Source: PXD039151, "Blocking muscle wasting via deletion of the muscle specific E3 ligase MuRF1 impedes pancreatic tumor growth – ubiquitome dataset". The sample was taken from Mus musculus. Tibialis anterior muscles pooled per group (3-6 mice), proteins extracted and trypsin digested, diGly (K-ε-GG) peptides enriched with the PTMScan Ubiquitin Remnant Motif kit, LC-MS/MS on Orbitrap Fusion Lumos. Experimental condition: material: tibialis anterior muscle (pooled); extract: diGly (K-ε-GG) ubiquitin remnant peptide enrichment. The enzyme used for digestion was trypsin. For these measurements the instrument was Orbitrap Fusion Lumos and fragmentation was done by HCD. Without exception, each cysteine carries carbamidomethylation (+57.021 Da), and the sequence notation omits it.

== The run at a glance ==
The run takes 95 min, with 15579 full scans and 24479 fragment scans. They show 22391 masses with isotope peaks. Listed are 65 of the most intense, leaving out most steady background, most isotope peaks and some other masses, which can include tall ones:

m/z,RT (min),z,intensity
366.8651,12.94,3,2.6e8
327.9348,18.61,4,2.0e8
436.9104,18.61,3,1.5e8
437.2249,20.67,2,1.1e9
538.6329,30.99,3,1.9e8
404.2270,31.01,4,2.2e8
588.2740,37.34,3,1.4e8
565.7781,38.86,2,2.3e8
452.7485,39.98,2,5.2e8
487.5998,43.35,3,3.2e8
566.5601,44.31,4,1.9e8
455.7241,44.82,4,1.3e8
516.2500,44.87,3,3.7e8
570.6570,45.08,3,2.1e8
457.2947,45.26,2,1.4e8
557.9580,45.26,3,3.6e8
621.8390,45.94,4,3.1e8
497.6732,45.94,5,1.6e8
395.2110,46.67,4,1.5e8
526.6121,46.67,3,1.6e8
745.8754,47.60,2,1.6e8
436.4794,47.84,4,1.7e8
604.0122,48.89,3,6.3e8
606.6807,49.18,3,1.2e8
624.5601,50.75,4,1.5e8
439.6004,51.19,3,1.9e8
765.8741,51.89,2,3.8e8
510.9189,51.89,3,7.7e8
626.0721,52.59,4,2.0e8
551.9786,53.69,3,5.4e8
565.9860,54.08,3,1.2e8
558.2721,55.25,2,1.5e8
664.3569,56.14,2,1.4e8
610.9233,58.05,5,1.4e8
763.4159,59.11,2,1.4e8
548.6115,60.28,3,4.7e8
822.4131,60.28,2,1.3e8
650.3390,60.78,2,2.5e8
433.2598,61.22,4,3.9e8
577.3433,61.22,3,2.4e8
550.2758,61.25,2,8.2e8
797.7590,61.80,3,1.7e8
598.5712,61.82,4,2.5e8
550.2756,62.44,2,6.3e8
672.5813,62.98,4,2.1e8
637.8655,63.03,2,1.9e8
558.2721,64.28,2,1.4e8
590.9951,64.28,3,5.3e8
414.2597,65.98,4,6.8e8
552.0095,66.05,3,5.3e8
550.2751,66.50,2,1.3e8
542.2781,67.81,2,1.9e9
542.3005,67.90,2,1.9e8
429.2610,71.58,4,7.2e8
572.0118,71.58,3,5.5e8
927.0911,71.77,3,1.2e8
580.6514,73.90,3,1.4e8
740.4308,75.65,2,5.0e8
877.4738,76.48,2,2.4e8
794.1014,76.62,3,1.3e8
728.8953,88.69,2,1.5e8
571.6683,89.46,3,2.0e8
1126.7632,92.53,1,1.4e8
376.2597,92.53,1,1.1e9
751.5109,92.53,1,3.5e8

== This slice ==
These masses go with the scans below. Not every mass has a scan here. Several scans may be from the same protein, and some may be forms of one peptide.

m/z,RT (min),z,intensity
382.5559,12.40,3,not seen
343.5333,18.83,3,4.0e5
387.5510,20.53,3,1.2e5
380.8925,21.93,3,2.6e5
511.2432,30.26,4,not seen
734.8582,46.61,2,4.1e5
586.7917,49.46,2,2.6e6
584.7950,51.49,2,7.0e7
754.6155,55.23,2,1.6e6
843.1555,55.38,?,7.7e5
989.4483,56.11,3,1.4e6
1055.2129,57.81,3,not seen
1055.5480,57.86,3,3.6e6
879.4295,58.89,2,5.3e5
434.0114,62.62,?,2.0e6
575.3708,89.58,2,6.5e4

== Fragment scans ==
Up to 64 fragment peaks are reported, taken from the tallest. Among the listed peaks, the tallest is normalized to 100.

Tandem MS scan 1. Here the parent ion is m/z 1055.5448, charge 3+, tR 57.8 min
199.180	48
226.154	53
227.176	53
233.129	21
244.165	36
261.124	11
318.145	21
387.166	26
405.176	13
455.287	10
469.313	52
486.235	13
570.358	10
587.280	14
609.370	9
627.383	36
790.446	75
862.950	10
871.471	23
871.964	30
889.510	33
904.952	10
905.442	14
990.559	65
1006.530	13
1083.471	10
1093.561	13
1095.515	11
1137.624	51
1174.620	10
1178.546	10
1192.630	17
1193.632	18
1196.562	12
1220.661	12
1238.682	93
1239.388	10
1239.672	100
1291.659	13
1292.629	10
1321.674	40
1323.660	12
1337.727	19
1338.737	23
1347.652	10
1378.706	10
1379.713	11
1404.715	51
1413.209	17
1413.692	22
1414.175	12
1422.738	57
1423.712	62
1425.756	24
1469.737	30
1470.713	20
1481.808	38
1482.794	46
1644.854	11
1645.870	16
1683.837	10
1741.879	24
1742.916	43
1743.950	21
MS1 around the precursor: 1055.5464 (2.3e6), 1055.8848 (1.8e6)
Match: no confident match

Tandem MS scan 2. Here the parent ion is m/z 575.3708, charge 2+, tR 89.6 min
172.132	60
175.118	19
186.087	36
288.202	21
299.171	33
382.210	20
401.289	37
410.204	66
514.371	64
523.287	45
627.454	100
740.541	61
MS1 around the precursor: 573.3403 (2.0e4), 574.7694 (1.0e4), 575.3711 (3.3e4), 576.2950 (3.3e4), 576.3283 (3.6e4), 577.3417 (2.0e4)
Match: [-17.0265]-QLGQLLLLLR [almost certain]
Protein: TBC1 domain family member 17 (Tbc1d17, Q8BYH7)
Annotated peaks:
172.132	60 "unknown"
175.118	19 "y1"
186.087	36 "GQ internal"
288.202	21 "y2"
299.171	33 "LGQ internal"
382.210	20 "a4"
401.289	37 "y3"
410.204	66 "b4"
514.371	64 "y4"
523.287	45 "b5"
627.454	100 "y5"
740.541	61 "y6"

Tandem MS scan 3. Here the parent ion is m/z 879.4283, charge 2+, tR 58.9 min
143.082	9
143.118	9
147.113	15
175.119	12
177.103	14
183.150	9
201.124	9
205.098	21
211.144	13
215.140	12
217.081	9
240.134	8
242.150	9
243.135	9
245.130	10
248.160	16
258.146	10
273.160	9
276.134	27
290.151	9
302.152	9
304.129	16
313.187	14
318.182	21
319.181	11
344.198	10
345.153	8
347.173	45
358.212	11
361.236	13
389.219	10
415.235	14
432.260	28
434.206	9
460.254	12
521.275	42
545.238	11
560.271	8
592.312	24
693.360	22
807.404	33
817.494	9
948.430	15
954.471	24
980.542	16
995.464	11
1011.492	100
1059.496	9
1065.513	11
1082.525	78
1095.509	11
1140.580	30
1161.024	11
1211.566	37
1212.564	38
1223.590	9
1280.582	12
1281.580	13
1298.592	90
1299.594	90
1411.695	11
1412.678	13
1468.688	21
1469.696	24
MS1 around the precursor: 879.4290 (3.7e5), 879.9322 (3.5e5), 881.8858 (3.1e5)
Match: AAFGLSEAGFNTACLTK [almost certain]
Protein: Succinate dehydrogenase [ubiquinone] flavoprotein subunit, mitochondrial (Sdha, Q8K2B3)
Annotated peaks:
143.082	9 "b2"
143.118	9 "unknown"
147.113	15 "y1"
175.119	12 "unknown"
177.103	14 "FG-CO internal"
183.150	9 "unknown"
201.124	9 "LS internal"
205.098	21 "FG internal"
211.144	13 "unknown"
215.140	12 "LT internal"
217.081	9 "SE internal"
240.134	8 "GLS-H2O internal"
242.150	9 "unknown"
243.135	9 "unknown"
245.130	10 "unknown"
248.160	16 "y2"
258.146	10 "GLS internal"
273.160	9 "unknown"
276.134	27 "AFG internal"
290.151	9 "b3"
302.152	9 "unknown"
304.129	16 "unknown"
313.187	14 "unknown"
318.182	21 "FGL internal"
319.181	11 "unknown"
344.198	10 "unknown"
345.153	8 "unknown"
347.173	45 "b4"
358.212	11 "unknown"
361.236	13 "unknown"
389.219	10 "AFGL internal"
415.235	14 "unknown"
432.260	28 "a5"
434.206	9 "FNTA internal"
460.254	12 "b5"
521.275	42 "y4"
545.238	11 "unknown"
560.271	8 "unknown"
592.312	24 "y5"
693.360	22 "y6"
807.404	33 "y7"
817.494	9 "unknown"
948.430	15 "unknown"
954.471	24 "y8"
980.542	16 "unknown"
995.464	11 "unknown"
1011.492	100 "y9"
1059.496	9 "unknown"
1065.513	11 "b11"
1082.525	78 "y10"
1095.509	11 "unknown"
1140.580	30 "unknown"
1161.024	11 "unknown"
1211.566	37 "y11"
1212.564	38 "y11 isotope"
1223.590	9 "unknown"
1280.582	12 "y12-H2O"
1281.580	13 "y12-NH3"
1298.592	90 "y12"
1299.594	90 "y12 isotope"
1411.695	11 "y13"
1412.678	13 "unknown"
1468.688	21 "y14"
1469.696	24 "y14 isotope"

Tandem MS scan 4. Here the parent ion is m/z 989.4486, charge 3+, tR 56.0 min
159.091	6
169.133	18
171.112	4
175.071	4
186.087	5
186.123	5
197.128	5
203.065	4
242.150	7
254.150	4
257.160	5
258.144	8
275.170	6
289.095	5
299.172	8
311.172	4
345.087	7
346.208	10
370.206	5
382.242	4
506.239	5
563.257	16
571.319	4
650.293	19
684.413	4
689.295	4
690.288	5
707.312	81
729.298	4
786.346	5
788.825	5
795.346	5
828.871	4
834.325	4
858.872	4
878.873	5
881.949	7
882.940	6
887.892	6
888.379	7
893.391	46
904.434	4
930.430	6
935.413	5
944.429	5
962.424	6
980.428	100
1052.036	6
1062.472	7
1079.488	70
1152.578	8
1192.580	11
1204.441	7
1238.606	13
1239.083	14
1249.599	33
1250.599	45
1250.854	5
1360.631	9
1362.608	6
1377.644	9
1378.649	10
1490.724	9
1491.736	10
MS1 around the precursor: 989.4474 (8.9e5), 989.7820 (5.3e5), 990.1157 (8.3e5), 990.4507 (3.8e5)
Match: SCQGDSGGPVVCSGKLQGIVSWGSGCAQK [highly likely]
Protein: Serine protease 1 (PRSS1, P00760, Bos taurus), a common contaminant
Annotated peaks:
159.091	6 "imm W"
169.133	18 "PV-CO internal"
171.112	4 "GI internal"
175.071	4 "DS-CO internal"
186.087	5 "QG internal"
186.123	5 "GK internal"
197.128	5 "PV internal"
203.065	4 "DS internal"
242.150	7 "LQ internal"
254.150	4 "GPV internal"
257.160	5 "y2-H2O"
258.144	8 "y2-NH3"
275.170	6 "y2"
289.095	5 "CQ internal"
299.172	8 "LQG internal"
311.172	4 "GGPV internal"
345.087	7 "unknown"
346.208	10 "y3"
370.206	5 "unknown"
382.242	4 "unknown"
506.239	5 "y4"
563.257	16 "y5"
571.319	4 "unknown"
650.293	19 "y6"
684.413	4 "unknown"
689.295	4 "y7-H2O"
690.288	5 "y7-NH3"
707.312	81 "y7"
729.298	4 "unknown"
786.346	5 "b16-H2O(2+)"
788.825	5 "unknown"
795.346	5 "b16(2+)"
828.871	4 "unknown"
834.325	4 "unknown"
858.872	4 "unknown"
878.873	5 "unknown"
881.949	7 "y17(2+)"
882.940	6 "unknown"
887.892	6 "b18(2+)"
888.379	7 "unknown"
893.391	46 "y8"
904.434	4 "unknown"
930.430	6 "unknown"
935.413	5 "unknown"
944.429	5 "b19(2+)"
962.424	6 "y9-H2O"
980.428	100 "y9"
1052.036	6 "y20-H2O(2+)"
1062.472	7 "y10-NH3"
1079.488	70 "y10"
1152.578	8 "unknown"
1192.580	11 "y11"
1204.441	7 "unknown"
1238.606	13 "unknown"
1239.083	14 "unknown"
1249.599	33 "y12"
1250.599	45 "y12 isotope"
1250.854	5 "unknown"
1360.631	9 "y13-NH3"
1362.608	6 "unknown"
1377.644	9 "y13"
1378.649	10 "y13 isotope"
1490.724	9 "y14"
1491.736	10 "y14 isotope"

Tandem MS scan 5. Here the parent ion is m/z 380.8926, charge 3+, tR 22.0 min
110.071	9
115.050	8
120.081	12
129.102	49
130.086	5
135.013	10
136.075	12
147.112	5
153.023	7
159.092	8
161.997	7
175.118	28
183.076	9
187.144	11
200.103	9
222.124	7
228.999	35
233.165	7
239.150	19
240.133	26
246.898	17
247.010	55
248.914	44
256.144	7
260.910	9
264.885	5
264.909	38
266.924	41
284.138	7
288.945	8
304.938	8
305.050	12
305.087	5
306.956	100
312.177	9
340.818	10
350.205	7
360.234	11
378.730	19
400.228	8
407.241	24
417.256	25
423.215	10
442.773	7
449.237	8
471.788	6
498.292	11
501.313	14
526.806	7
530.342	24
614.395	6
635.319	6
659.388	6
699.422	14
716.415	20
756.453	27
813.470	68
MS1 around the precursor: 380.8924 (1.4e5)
Match: AQKPWLK[+114.0429]R [almost certain]
Protein: Protein kinase C and casein kinase II substrate protein 3 (Pacsin3, Q99JB8)
Annotated peaks:
110.071	9 "unknown"
115.050	8 "unknown"
120.081	12 "unknown"
129.102	49 "unknown"
130.086	5 "unknown"
135.013	10 "unknown"
136.075	12 "unknown"
147.112	5 "unknown"
153.023	7 "unknown"
159.092	8 "imm W"
161.997	7 "unknown"
175.118	28 "y1"
183.076	9 "b2-NH3"
187.144	11 "unknown"
200.103	9 "b2"
222.124	7 "unknown"
228.999	35 "unknown"
233.165	7 "unknown"
239.150	19 "unknown"
240.133	26 "unknown"
246.898	17 "unknown"
247.010	55 "unknown"
248.914	44 "unknown"
256.144	7 "unknown"
260.910	9 "unknown"
264.885	5 "unknown"
264.909	38 "unknown"
266.924	41 "unknown"
284.138	7 "unknown"
288.945	8 "unknown"
304.938	8 "unknown"
305.050	12 "unknown"
305.087	5 "unknown"
306.956	100 "unknown"
312.177	9 "unknown"
340.818	10 "unknown"
350.205	7 "y4-NH3(2+)"
360.234	11 "unknown"
378.730	19 "unknown"
400.228	8 "y2-NH3"
407.241	24 "y5(2+)"
417.256	25 "y2"
423.215	10 "unknown"
442.773	7 "unknown"
449.237	8 "unknown"
471.788	6 "unknown"
498.292	11 "unknown"
501.313	14 "unknown"
526.806	7 "y7-NH3(2+)"
530.342	24 "y3"
614.395	6 "unknown"
635.319	6 "unknown"
659.388	6 "unknown"
699.422	14 "unknown"
716.415	20 "y4"
756.453	27 "unknown"
813.470	68 "y5"

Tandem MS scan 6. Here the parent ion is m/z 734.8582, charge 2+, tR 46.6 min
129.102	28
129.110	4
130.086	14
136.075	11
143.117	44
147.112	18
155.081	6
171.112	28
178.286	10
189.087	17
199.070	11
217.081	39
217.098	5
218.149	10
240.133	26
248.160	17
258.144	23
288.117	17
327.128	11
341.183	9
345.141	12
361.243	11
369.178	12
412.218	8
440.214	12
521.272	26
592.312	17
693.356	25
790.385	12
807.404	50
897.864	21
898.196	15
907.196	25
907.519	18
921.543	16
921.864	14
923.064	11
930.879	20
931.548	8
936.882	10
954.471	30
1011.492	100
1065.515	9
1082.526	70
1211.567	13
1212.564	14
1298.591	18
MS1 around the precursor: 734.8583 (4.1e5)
Compared with scan 3, this peptide measures about 289.14 Da lighter. Recurring here: scan 3's y5, y6, y7, y8, y9, y10, y11 and y12. Shifted by that mass: that scan's b5 to 171.112 (b2 here).
Match: GLSEAGFNTACLTK [almost certain]
Protein: Succinate dehydrogenase [ubiquinone] flavoprotein subunit, mitochondrial (Sdha, Q8K2B3)
Annotated peaks:
129.102	28 "y1-H2O"
129.110	4 "unknown"
130.086	14 "y1-NH3"
136.075	11 "unknown"
143.117	44 "a2"
147.112	18 "y1"
155.081	6 "unknown"
171.112	28 "b2"
178.286	10 "unknown"
189.087	17 "SE-CO internal"
199.070	11 "SE-H2O internal"
217.081	39 "SE internal"
217.098	5 "unknown"
218.149	10 "unknown"
240.133	26 "b3-H2O"
248.160	17 "y2"
258.144	23 "b3"
288.117	17 "SEA internal"
327.128	11 "unknown"
341.183	9 "unknown"
345.141	12 "SEAG internal"
361.243	11 "y3"
369.178	12 "b4-H2O"
412.218	8 "unknown"
440.214	12 "b5-H2O"
521.272	26 "y4"
592.312	17 "y5"
693.356	25 "y6"
790.385	12 "unknown"
807.404	50 "y7"
897.864	21 "unknown"
898.196	15 "unknown"
907.196	25 "unknown"
907.519	18 "unknown"
921.543	16 "unknown"
921.864	14 "unknown"
923.064	11 "unknown"
930.879	20 "unknown"
931.548	8 "unknown"
936.882	10 "unknown"
954.471	30 "y8"
1011.492	100 "y9"
1065.515	9 "unknown"
1082.526	70 "y10"
1211.567	13 "y11"
1212.564	14 "y11 isotope"
1298.591	18 "y12"

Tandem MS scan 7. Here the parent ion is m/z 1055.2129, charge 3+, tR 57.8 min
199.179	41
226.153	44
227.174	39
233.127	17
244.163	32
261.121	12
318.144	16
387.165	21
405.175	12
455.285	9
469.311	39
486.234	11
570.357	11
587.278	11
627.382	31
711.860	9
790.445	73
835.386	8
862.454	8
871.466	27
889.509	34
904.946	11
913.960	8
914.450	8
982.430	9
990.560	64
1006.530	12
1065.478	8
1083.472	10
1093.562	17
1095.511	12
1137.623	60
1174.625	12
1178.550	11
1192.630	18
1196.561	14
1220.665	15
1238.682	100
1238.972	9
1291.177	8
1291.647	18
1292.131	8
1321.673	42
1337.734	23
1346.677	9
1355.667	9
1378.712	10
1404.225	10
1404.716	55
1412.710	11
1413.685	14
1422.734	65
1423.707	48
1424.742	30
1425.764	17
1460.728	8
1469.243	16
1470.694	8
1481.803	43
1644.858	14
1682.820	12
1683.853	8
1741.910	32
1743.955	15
Match: ILLDQGQTHSVETPYGSVTFTVYGTPKPK [almost certain]
Protein: Protein NDRG2 (Ndrg2, Q9QYG0)
Annotated peaks:
199.179	41 "a2"
226.153	44 "y2-H2O"
227.174	39 "b2"
233.127	17 "PY-CO internal"
244.163	32 "y2"
261.121	12 "PY internal"
318.144	16 "PYG internal"
387.165	21 "unknown"
405.175	12 "PYGS internal"
455.285	9 "b4"
469.311	39 "y4"
486.234	11 "unknown"
570.357	11 "y5"
587.278	11 "unknown"
627.382	31 "y6"
711.860	9 "b13(2+)"
790.445	73 "y7"
835.386	8 "unknown"
862.454	8 "y16-H2O(2+)"
871.466	27 "y16(2+)"
889.509	34 "y8"
904.946	11 "b17-H2O(2+)"
913.960	8 "b17(2+)"
914.450	8 "unknown"
982.430	9 "unknown"
990.560	64 "y9"
1006.530	12 "b9"
1065.478	8 "unknown"
1083.472	10 "unknown"
1093.562	17 "b10"
1095.511	12 "unknown"
1137.623	60 "y10"
1174.625	12 "b11-H2O"
1178.550	11 "unknown"
1192.630	18 "b11"
1196.561	14 "unknown"
1220.665	15 "y11-H2O"
1238.682	100 "y11"
1238.972	9 "unknown"
1291.177	8 "unknown"
1291.647	18 "unknown"
1292.131	8 "unknown"
1321.673	42 "b12"
1337.734	23 "y12"
1346.677	9 "y25-NH3(2+)"
1355.667	9 "unknown"
1378.712	10 "unknown"
1404.225	10 "unknown"
1404.716	55 "b13-H2O"
1412.710	11 "y26(2+)"
1413.685	14 "unknown"
1422.734	65 "b13"
1423.707	48 "unknown"
1424.742	30 "unknown"
1425.764	17 "unknown"
1460.728	8 "b27(2+)"
1469.243	16 "y27(2+)"
1470.694	8 "unknown"
1481.803	43 "y14"
1644.858	14 "y15"
1682.820	12 "b15"
1683.853	8 "unknown"
1741.910	32 "y16"
1743.955	15 "unknown"

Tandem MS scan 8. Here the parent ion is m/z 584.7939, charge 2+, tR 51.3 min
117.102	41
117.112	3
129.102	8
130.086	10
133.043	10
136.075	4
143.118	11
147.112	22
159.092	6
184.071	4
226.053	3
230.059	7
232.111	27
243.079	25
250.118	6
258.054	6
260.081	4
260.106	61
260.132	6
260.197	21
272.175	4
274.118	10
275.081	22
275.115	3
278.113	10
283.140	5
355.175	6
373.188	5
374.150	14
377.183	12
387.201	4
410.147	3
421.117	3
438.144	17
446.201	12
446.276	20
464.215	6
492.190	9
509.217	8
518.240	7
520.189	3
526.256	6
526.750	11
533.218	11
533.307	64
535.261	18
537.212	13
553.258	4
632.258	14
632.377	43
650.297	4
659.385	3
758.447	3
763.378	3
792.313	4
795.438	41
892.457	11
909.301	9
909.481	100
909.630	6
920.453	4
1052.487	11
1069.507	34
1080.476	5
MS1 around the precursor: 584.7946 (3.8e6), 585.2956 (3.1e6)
Match: VCNYVSWIK [almost certain]
Protein: Serine protease 1 (PRSS1, P00760, Bos taurus), a common contaminant
Annotated peaks:
117.102	41 "unknown"
117.112	3 "unknown"
129.102	8 "y1-H2O"
130.086	10 "y1-NH3"
133.043	10 "imm C(cam)"
136.075	4 "imm Y"
143.118	11 "unknown"
147.112	22 "y1"
159.092	6 "imm W"
184.071	4 "unknown"
226.053	3 "unknown"
230.059	7 "unknown"
232.111	27 "a2"
243.079	25 "unknown"
250.118	6 "NY-CO internal"
258.054	6 "unknown"
260.081	4 "unknown"
260.106	61 "b2"
260.132	6 "unknown"
260.197	21 "y2"
272.175	4 "unknown"
274.118	10 "SW internal"
275.081	22 "CN internal"
275.115	3 "unknown"
278.113	10 "NY internal"
283.140	5 "unknown"
355.175	6 "VSW-H2O internal"
373.188	5 "VSW internal"
374.150	14 "b3"
377.183	12 "NYV internal"
387.201	4 "SWI internal"
410.147	3 "unknown"
421.117	3 "unknown"
438.144	17 "CNY internal"
446.201	12 "unknown"
446.276	20 "y3"
464.215	6 "NYVS internal"
492.190	9 "unknown"
509.217	8 "a4"
518.240	7 "unknown"
520.189	3 "b4-NH3"
526.256	6 "y8-H2O(2+)"
526.750	11 "y8-NH3(2+)"
533.218	11 "unknown"
533.307	64 "y4"
535.261	18 "y8(2+)"
537.212	13 "b4"
553.258	4 "unknown"
632.258	14 "unknown"
632.377	43 "y5"
650.297	4 "unknown"
659.385	3 "unknown"
758.447	3 "unknown"
763.378	3 "unknown"
792.313	4 "unknown"
795.438	41 "y6"
892.457	11 "y7-NH3"
909.301	9 "unknown"
909.481	100 "y7"
909.630	6 "unknown"
920.453	4 "unknown"
1052.487	11 "y8-NH3"
1069.507	34 "y8"
1080.476	5 "unknown"

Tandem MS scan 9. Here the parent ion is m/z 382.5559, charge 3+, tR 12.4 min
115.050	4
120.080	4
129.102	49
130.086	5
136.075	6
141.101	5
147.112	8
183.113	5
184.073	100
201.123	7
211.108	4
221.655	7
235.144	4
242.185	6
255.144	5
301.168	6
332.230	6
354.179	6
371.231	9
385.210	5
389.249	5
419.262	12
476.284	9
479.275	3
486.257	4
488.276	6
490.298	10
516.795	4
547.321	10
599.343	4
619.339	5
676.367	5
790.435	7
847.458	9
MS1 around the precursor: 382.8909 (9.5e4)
Match: LKEVEASK[+114.0429]K [almost certain]
Protein: Protein kinase C and casein kinase II substrate protein 3 (Pacsin3, Q99JB8)
Annotated peaks:
115.050	4 "unknown"
120.080	4 "unknown"
129.102	49 "y1-H2O"
130.086	5 "y1-NH3"
136.075	6 "unknown"
141.101	5 "unknown"
147.112	8 "y1"
183.113	5 "unknown"
184.073	100 "unknown"
201.123	7 "unknown"
211.108	4 "unknown"
221.655	7 "unknown"
235.144	4 "unknown"
242.185	6 "b2"
255.144	5 "unknown"
301.168	6 "unknown"
332.230	6 "unknown"
354.179	6 "unknown"
371.231	9 "b3"
385.210	5 "unknown"
389.249	5 "y2"
419.262	12 "unknown"
476.284	9 "y3"
479.275	3 "unknown"
486.257	4 "unknown"
488.276	6 "unknown"
490.298	10 "unknown"
516.795	4 "y8(2+)"
547.321	10 "y4"
599.343	4 "b5"
619.339	5 "unknown"
676.367	5 "y5"
790.435	7 "unknown"
847.458	9 "unknown"

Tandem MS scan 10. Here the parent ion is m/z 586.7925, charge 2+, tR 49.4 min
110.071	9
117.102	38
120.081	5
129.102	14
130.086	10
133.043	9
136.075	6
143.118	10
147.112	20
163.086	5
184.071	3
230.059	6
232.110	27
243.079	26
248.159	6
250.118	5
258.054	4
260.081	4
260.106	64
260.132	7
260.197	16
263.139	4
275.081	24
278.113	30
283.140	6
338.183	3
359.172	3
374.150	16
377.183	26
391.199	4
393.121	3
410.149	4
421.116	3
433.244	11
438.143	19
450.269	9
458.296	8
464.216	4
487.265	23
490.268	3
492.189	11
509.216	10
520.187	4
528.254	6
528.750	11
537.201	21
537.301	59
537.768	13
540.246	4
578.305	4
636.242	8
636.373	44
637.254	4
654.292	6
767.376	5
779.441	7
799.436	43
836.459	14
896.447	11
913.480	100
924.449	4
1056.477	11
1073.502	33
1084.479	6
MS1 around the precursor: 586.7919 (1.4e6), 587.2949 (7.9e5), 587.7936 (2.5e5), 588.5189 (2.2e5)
Compared with scan 8, this peptide measures about 4.00 Da heavier. Recurring here: that scan's b2, b3, y1 and y2. Shifted by that mass: that scan's y3 to 450.269, y4 to 537.301, y5 to 636.373, y6 to 799.436, y7 to 913.480.
Match: VCNYVSW[+3.9949]IK [highly likely]
Protein: Serine protease 1 (PRSS1, P00760, Bos taurus), a common contaminant
Annotated peaks:
110.071	9 "unknown"
117.102	38 "unknown"
120.081	5 "unknown"
129.102	14 "y1-H2O"
130.086	10 "y1-NH3"
133.043	9 "imm C(cam)"
136.075	6 "imm Y"
143.118	10 "unknown"
147.112	20 "y1"
163.086	5 "unknown"
184.071	3 "unknown"
230.059	6 "unknown"
232.110	27 "a2"
243.079	26 "unknown"
248.159	6 "unknown"
250.118	5 "NY-CO internal"
258.054	4 "unknown"
260.081	4 "unknown"
260.106	64 "b2"
260.132	7 "unknown"
260.197	16 "y2"
263.139	4 "YV internal"
275.081	24 "CN internal"
278.113	30 "NY internal"
283.140	6 "unknown"
338.183	3 "unknown"
359.172	3 "unknown"
374.150	16 "b3"
377.183	26 "NYV internal"
391.199	4 "SW[+3.9949]I internal"
393.121	3 "unknown"
410.149	4 "unknown"
421.116	3 "unknown"
433.244	11 "y3-NH3"
438.143	19 "CNY internal"
450.269	9 "y3"
458.296	8 "unknown"
464.216	4 "NYVS internal"
487.265	23 "unknown"
490.268	3 "VSW[+3.9949]I internal"
492.189	11 "unknown"
509.216	10 "unknown"
520.187	4 "b4-NH3"
528.254	6 "y8-H2O(2+)"
528.750	11 "y8-NH3(2+)"
537.201	21 "unknown"
537.301	59 "y4"
537.768	13 "unknown"
540.246	4 "YVSW[+3.9949] internal"
578.305	4 "unknown"
636.242	8 "unknown"
636.373	44 "y5"
637.254	4 "unknown"
654.292	6 "unknown"
767.376	5 "unknown"
779.441	7 "unknown"
799.436	43 "y6"
836.459	14 "unknown"
896.447	11 "y7-NH3"
913.480	100 "y7"
924.449	4 "unknown"
1056.477	11 "y8-NH3"
1073.502	33 "y8"
1084.479	6 "unknown"

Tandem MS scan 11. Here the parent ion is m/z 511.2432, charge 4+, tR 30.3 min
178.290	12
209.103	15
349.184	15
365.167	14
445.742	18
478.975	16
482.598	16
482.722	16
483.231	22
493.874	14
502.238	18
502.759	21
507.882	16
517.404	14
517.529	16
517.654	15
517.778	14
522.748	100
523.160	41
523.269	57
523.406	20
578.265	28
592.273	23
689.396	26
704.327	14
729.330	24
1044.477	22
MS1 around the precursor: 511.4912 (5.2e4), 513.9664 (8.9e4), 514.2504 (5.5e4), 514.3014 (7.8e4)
Match: HASK[+114.0429]PSFEPAFHQDSSR [highly likely]
Protein: Myopalladin (Mypn, Q5DTJ9)
Annotated peaks:
178.290	12 "unknown"
209.103	15 "b2"
349.184	15 "y3"
365.167	14 "y6(2+)"
445.742	18 "unknown"
478.975	16 "unknown"
482.598	16 "unknown"
482.722	16 "unknown"
483.231	22 "unknown"
493.874	14 "unknown"
502.238	18 "y13(3+)"
502.759	21 "unknown"
507.882	16 "unknown"
517.404	14 "unknown"
517.529	16 "unknown"
517.654	15 "unknown"
517.778	14 "unknown"
522.748	100 "y9(2+)"
523.160	41 "unknown"
523.269	57 "unknown"
523.406	20 "unknown"
578.265	28 "y10-H2O(2+)"
592.273	23 "y5"
689.396	26 "unknown"
704.327	14 "y12(2+)"
729.330	24 "y6"
1044.477	22 "y9"

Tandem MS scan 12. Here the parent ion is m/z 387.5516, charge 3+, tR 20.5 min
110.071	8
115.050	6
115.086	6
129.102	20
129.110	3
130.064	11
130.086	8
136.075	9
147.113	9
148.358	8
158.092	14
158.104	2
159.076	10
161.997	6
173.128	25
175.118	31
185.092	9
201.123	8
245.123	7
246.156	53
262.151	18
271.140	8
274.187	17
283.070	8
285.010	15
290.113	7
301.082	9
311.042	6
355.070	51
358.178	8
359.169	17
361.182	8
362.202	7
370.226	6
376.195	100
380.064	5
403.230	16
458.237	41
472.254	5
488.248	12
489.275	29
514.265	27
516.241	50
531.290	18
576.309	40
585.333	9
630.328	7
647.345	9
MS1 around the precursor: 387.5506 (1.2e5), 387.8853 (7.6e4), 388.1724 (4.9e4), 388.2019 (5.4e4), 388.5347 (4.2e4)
Match: LK[+114.0429]SAASLNSR [almost certain]
Protein: Serine protease 1 (PRSS1, P00760, Bos taurus), a common contaminant
Annotated peaks:
110.071	8 "unknown"
115.050	6 "unknown"
115.086	6 "unknown"
129.102	20 "unknown"
129.110	3 "unknown"
130.064	11 "unknown"
130.086	8 "unknown"
136.075	9 "unknown"
147.113	9 "unknown"
148.358	8 "unknown"
158.092	14 "y1-NH3"
158.104	2 "unknown"
159.076	10 "unknown"
161.997	6 "unknown"
173.128	25 "unknown"
175.118	31 "y1"
185.092	9 "unknown"
201.123	8 "unknown"
245.123	7 "y2-NH3"
246.156	53 "unknown"
262.151	18 "y2"
271.140	8 "unknown"
274.187	17 "unknown"
283.070	8 "unknown"
285.010	15 "unknown"
290.113	7 "unknown"
301.082	9 "unknown"
311.042	6 "unknown"
355.070	51 "unknown"
358.178	8 "y3-H2O"
359.169	17 "y3-NH3"
361.182	8 "unknown"
362.202	7 "unknown"
370.226	6 "unknown"
376.195	100 "y3"
380.064	5 "unknown"
403.230	16 "unknown"
458.237	41 "unknown"
472.254	5 "y4-NH3"
488.248	12 "unknown"
489.275	29 "y4"
514.265	27 "unknown"
516.241	50 "unknown"
531.290	18 "unknown"
576.309	40 "y5"
585.333	9 "b5"
630.328	7 "y6-NH3"
647.345	9 "y6"

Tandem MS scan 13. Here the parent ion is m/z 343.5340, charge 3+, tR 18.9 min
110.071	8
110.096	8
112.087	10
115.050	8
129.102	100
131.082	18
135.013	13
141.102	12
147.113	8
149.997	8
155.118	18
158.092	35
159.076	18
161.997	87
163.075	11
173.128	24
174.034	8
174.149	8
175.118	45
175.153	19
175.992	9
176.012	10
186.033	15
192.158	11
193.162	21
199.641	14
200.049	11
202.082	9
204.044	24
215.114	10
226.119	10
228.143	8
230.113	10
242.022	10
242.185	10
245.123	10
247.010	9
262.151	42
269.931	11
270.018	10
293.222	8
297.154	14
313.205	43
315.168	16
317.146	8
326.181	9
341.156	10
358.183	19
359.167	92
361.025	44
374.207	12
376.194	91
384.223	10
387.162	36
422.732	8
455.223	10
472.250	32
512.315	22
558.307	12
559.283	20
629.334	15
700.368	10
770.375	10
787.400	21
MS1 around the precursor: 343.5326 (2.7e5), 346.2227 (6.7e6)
Relative to scan 12, this peptide measures about 132.05 Da lighter. Recurring here: scan 12's y1, y2 and y3.
Match: LKSAAS[-18.0106]LNSR [highly likely]
Protein: Serine protease 1 (PRSS1, P00760, Bos taurus), a common contaminant
Annotated peaks:
110.071	8 "unknown"
110.096	8 "unknown"
112.087	10 "imm R-NH3"
115.050	8 "unknown"
129.102	100 "unknown"
131.082	18 "unknown"
135.013	13 "unknown"
141.102	12 "unknown"
147.113	8 "unknown"
149.997	8 "unknown"
155.118	18 "unknown"
158.092	35 "y1-NH3"
159.076	18 "unknown"
161.997	87 "unknown"
163.075	11 "unknown"
173.128	24 "unknown"
174.034	8 "unknown"
174.149	8 "unknown"
175.118	45 "y1"
175.153	19 "unknown"
175.992	9 "unknown"
176.012	10 "unknown"
186.033	15 "unknown"
192.158	11 "unknown"
193.162	21 "unknown"
199.641	14 "unknown"
200.049	11 "unknown"
202.082	9 "unknown"
204.044	24 "unknown"
215.114	10 "unknown"
226.119	10 "unknown"
228.143	8 "unknown"
230.113	10 "SAA internal"
242.022	10 "unknown"
242.185	10 "b2"
245.123	10 "y2-NH3"
247.010	9 "unknown"
262.151	42 "y2"
269.931	11 "unknown"
270.018	10 "unknown"
293.222	8 "unknown"
297.154	14 "S[-18.0106]LN internal"
313.205	43 "unknown"
315.168	16 "y6(2+)"
317.146	8 "unknown"
326.181	9 "unknown"
341.156	10 "unknown"
358.183	19 "y3-H2O"
359.167	92 "y3-NH3"
361.025	44 "unknown"
374.207	12 "unknown"
376.194	91 "y3"
384.223	10 "b8(2+)"
387.162	36 "unknown"
422.732	8 "unknown"
455.223	10 "unknown"
472.250	32 "y4-NH3"
512.315	22 "unknown"
558.307	12 "y5"
559.283	20 "unknown"
629.334	15 "y6"
700.368	10 "y7"
770.375	10 "y8-NH3"
787.400	21 "y8"

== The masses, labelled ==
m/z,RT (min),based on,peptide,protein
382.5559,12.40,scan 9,LKEVEASK[+114.0429]K,Pacsin3
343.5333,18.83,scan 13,LKSAAS[-18.0106]LNSR,"PRSS1 of Bos taurus, a contaminant"
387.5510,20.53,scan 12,LK[+114.0429]SAASLNSR,"PRSS1 of Bos taurus, a contaminant"
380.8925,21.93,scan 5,AQKPWLK[+114.0429]R,Pacsin3
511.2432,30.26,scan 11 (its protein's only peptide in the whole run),HASK[+114.0429]PSFEPAFHQDSSR,Mypn (rests on one peptide)
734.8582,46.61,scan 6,GLSEAGFNTACLTK,Sdha
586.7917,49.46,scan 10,VCNYVSW[+3.9949]IK,"PRSS1 of Bos taurus, a contaminant"
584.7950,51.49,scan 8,VCNYVSWIK,"PRSS1 of Bos taurus, a contaminant"
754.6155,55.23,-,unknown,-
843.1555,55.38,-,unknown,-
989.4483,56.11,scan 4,SCQGDSGGPVVCSGKLQGIVSWGSGCAQK,"PRSS1 of Bos taurus, a contaminant"
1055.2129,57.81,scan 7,ILLDQGQTHSVETPYGSVTFTVYGTPKPK,Ndrg2
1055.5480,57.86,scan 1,unknown,-
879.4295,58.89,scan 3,AAFGLSEAGFNTACLTK,Sdha
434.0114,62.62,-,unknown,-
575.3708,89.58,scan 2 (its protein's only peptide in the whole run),[-17.0265]-QLGQLLLLLR,Tbc1d17 (rests on one peptide)

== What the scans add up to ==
- Scans 3 and 6: 2 peptides of Succinate dehydrogenase [ubiquinone] flavoprotein subunit, mitochondrial (Sdha, Q8K2B3). These scans cover residues 76-92 of its 664 residues.
- Scans 4, 8, 10, 12 and 13: 3 peptides of Serine protease 1 (PRSS1, P00760, Bos taurus), a common contaminant. These scans cover residues 113-122, 195-223 and 232-240 of its 246 residues.
- Scans 5 and 9: 2 peptides of Protein kinase C and casein kinase II substrate protein 3 (Pacsin3, Q99JB8). These scans cover residues 139-155 of its 424 residues.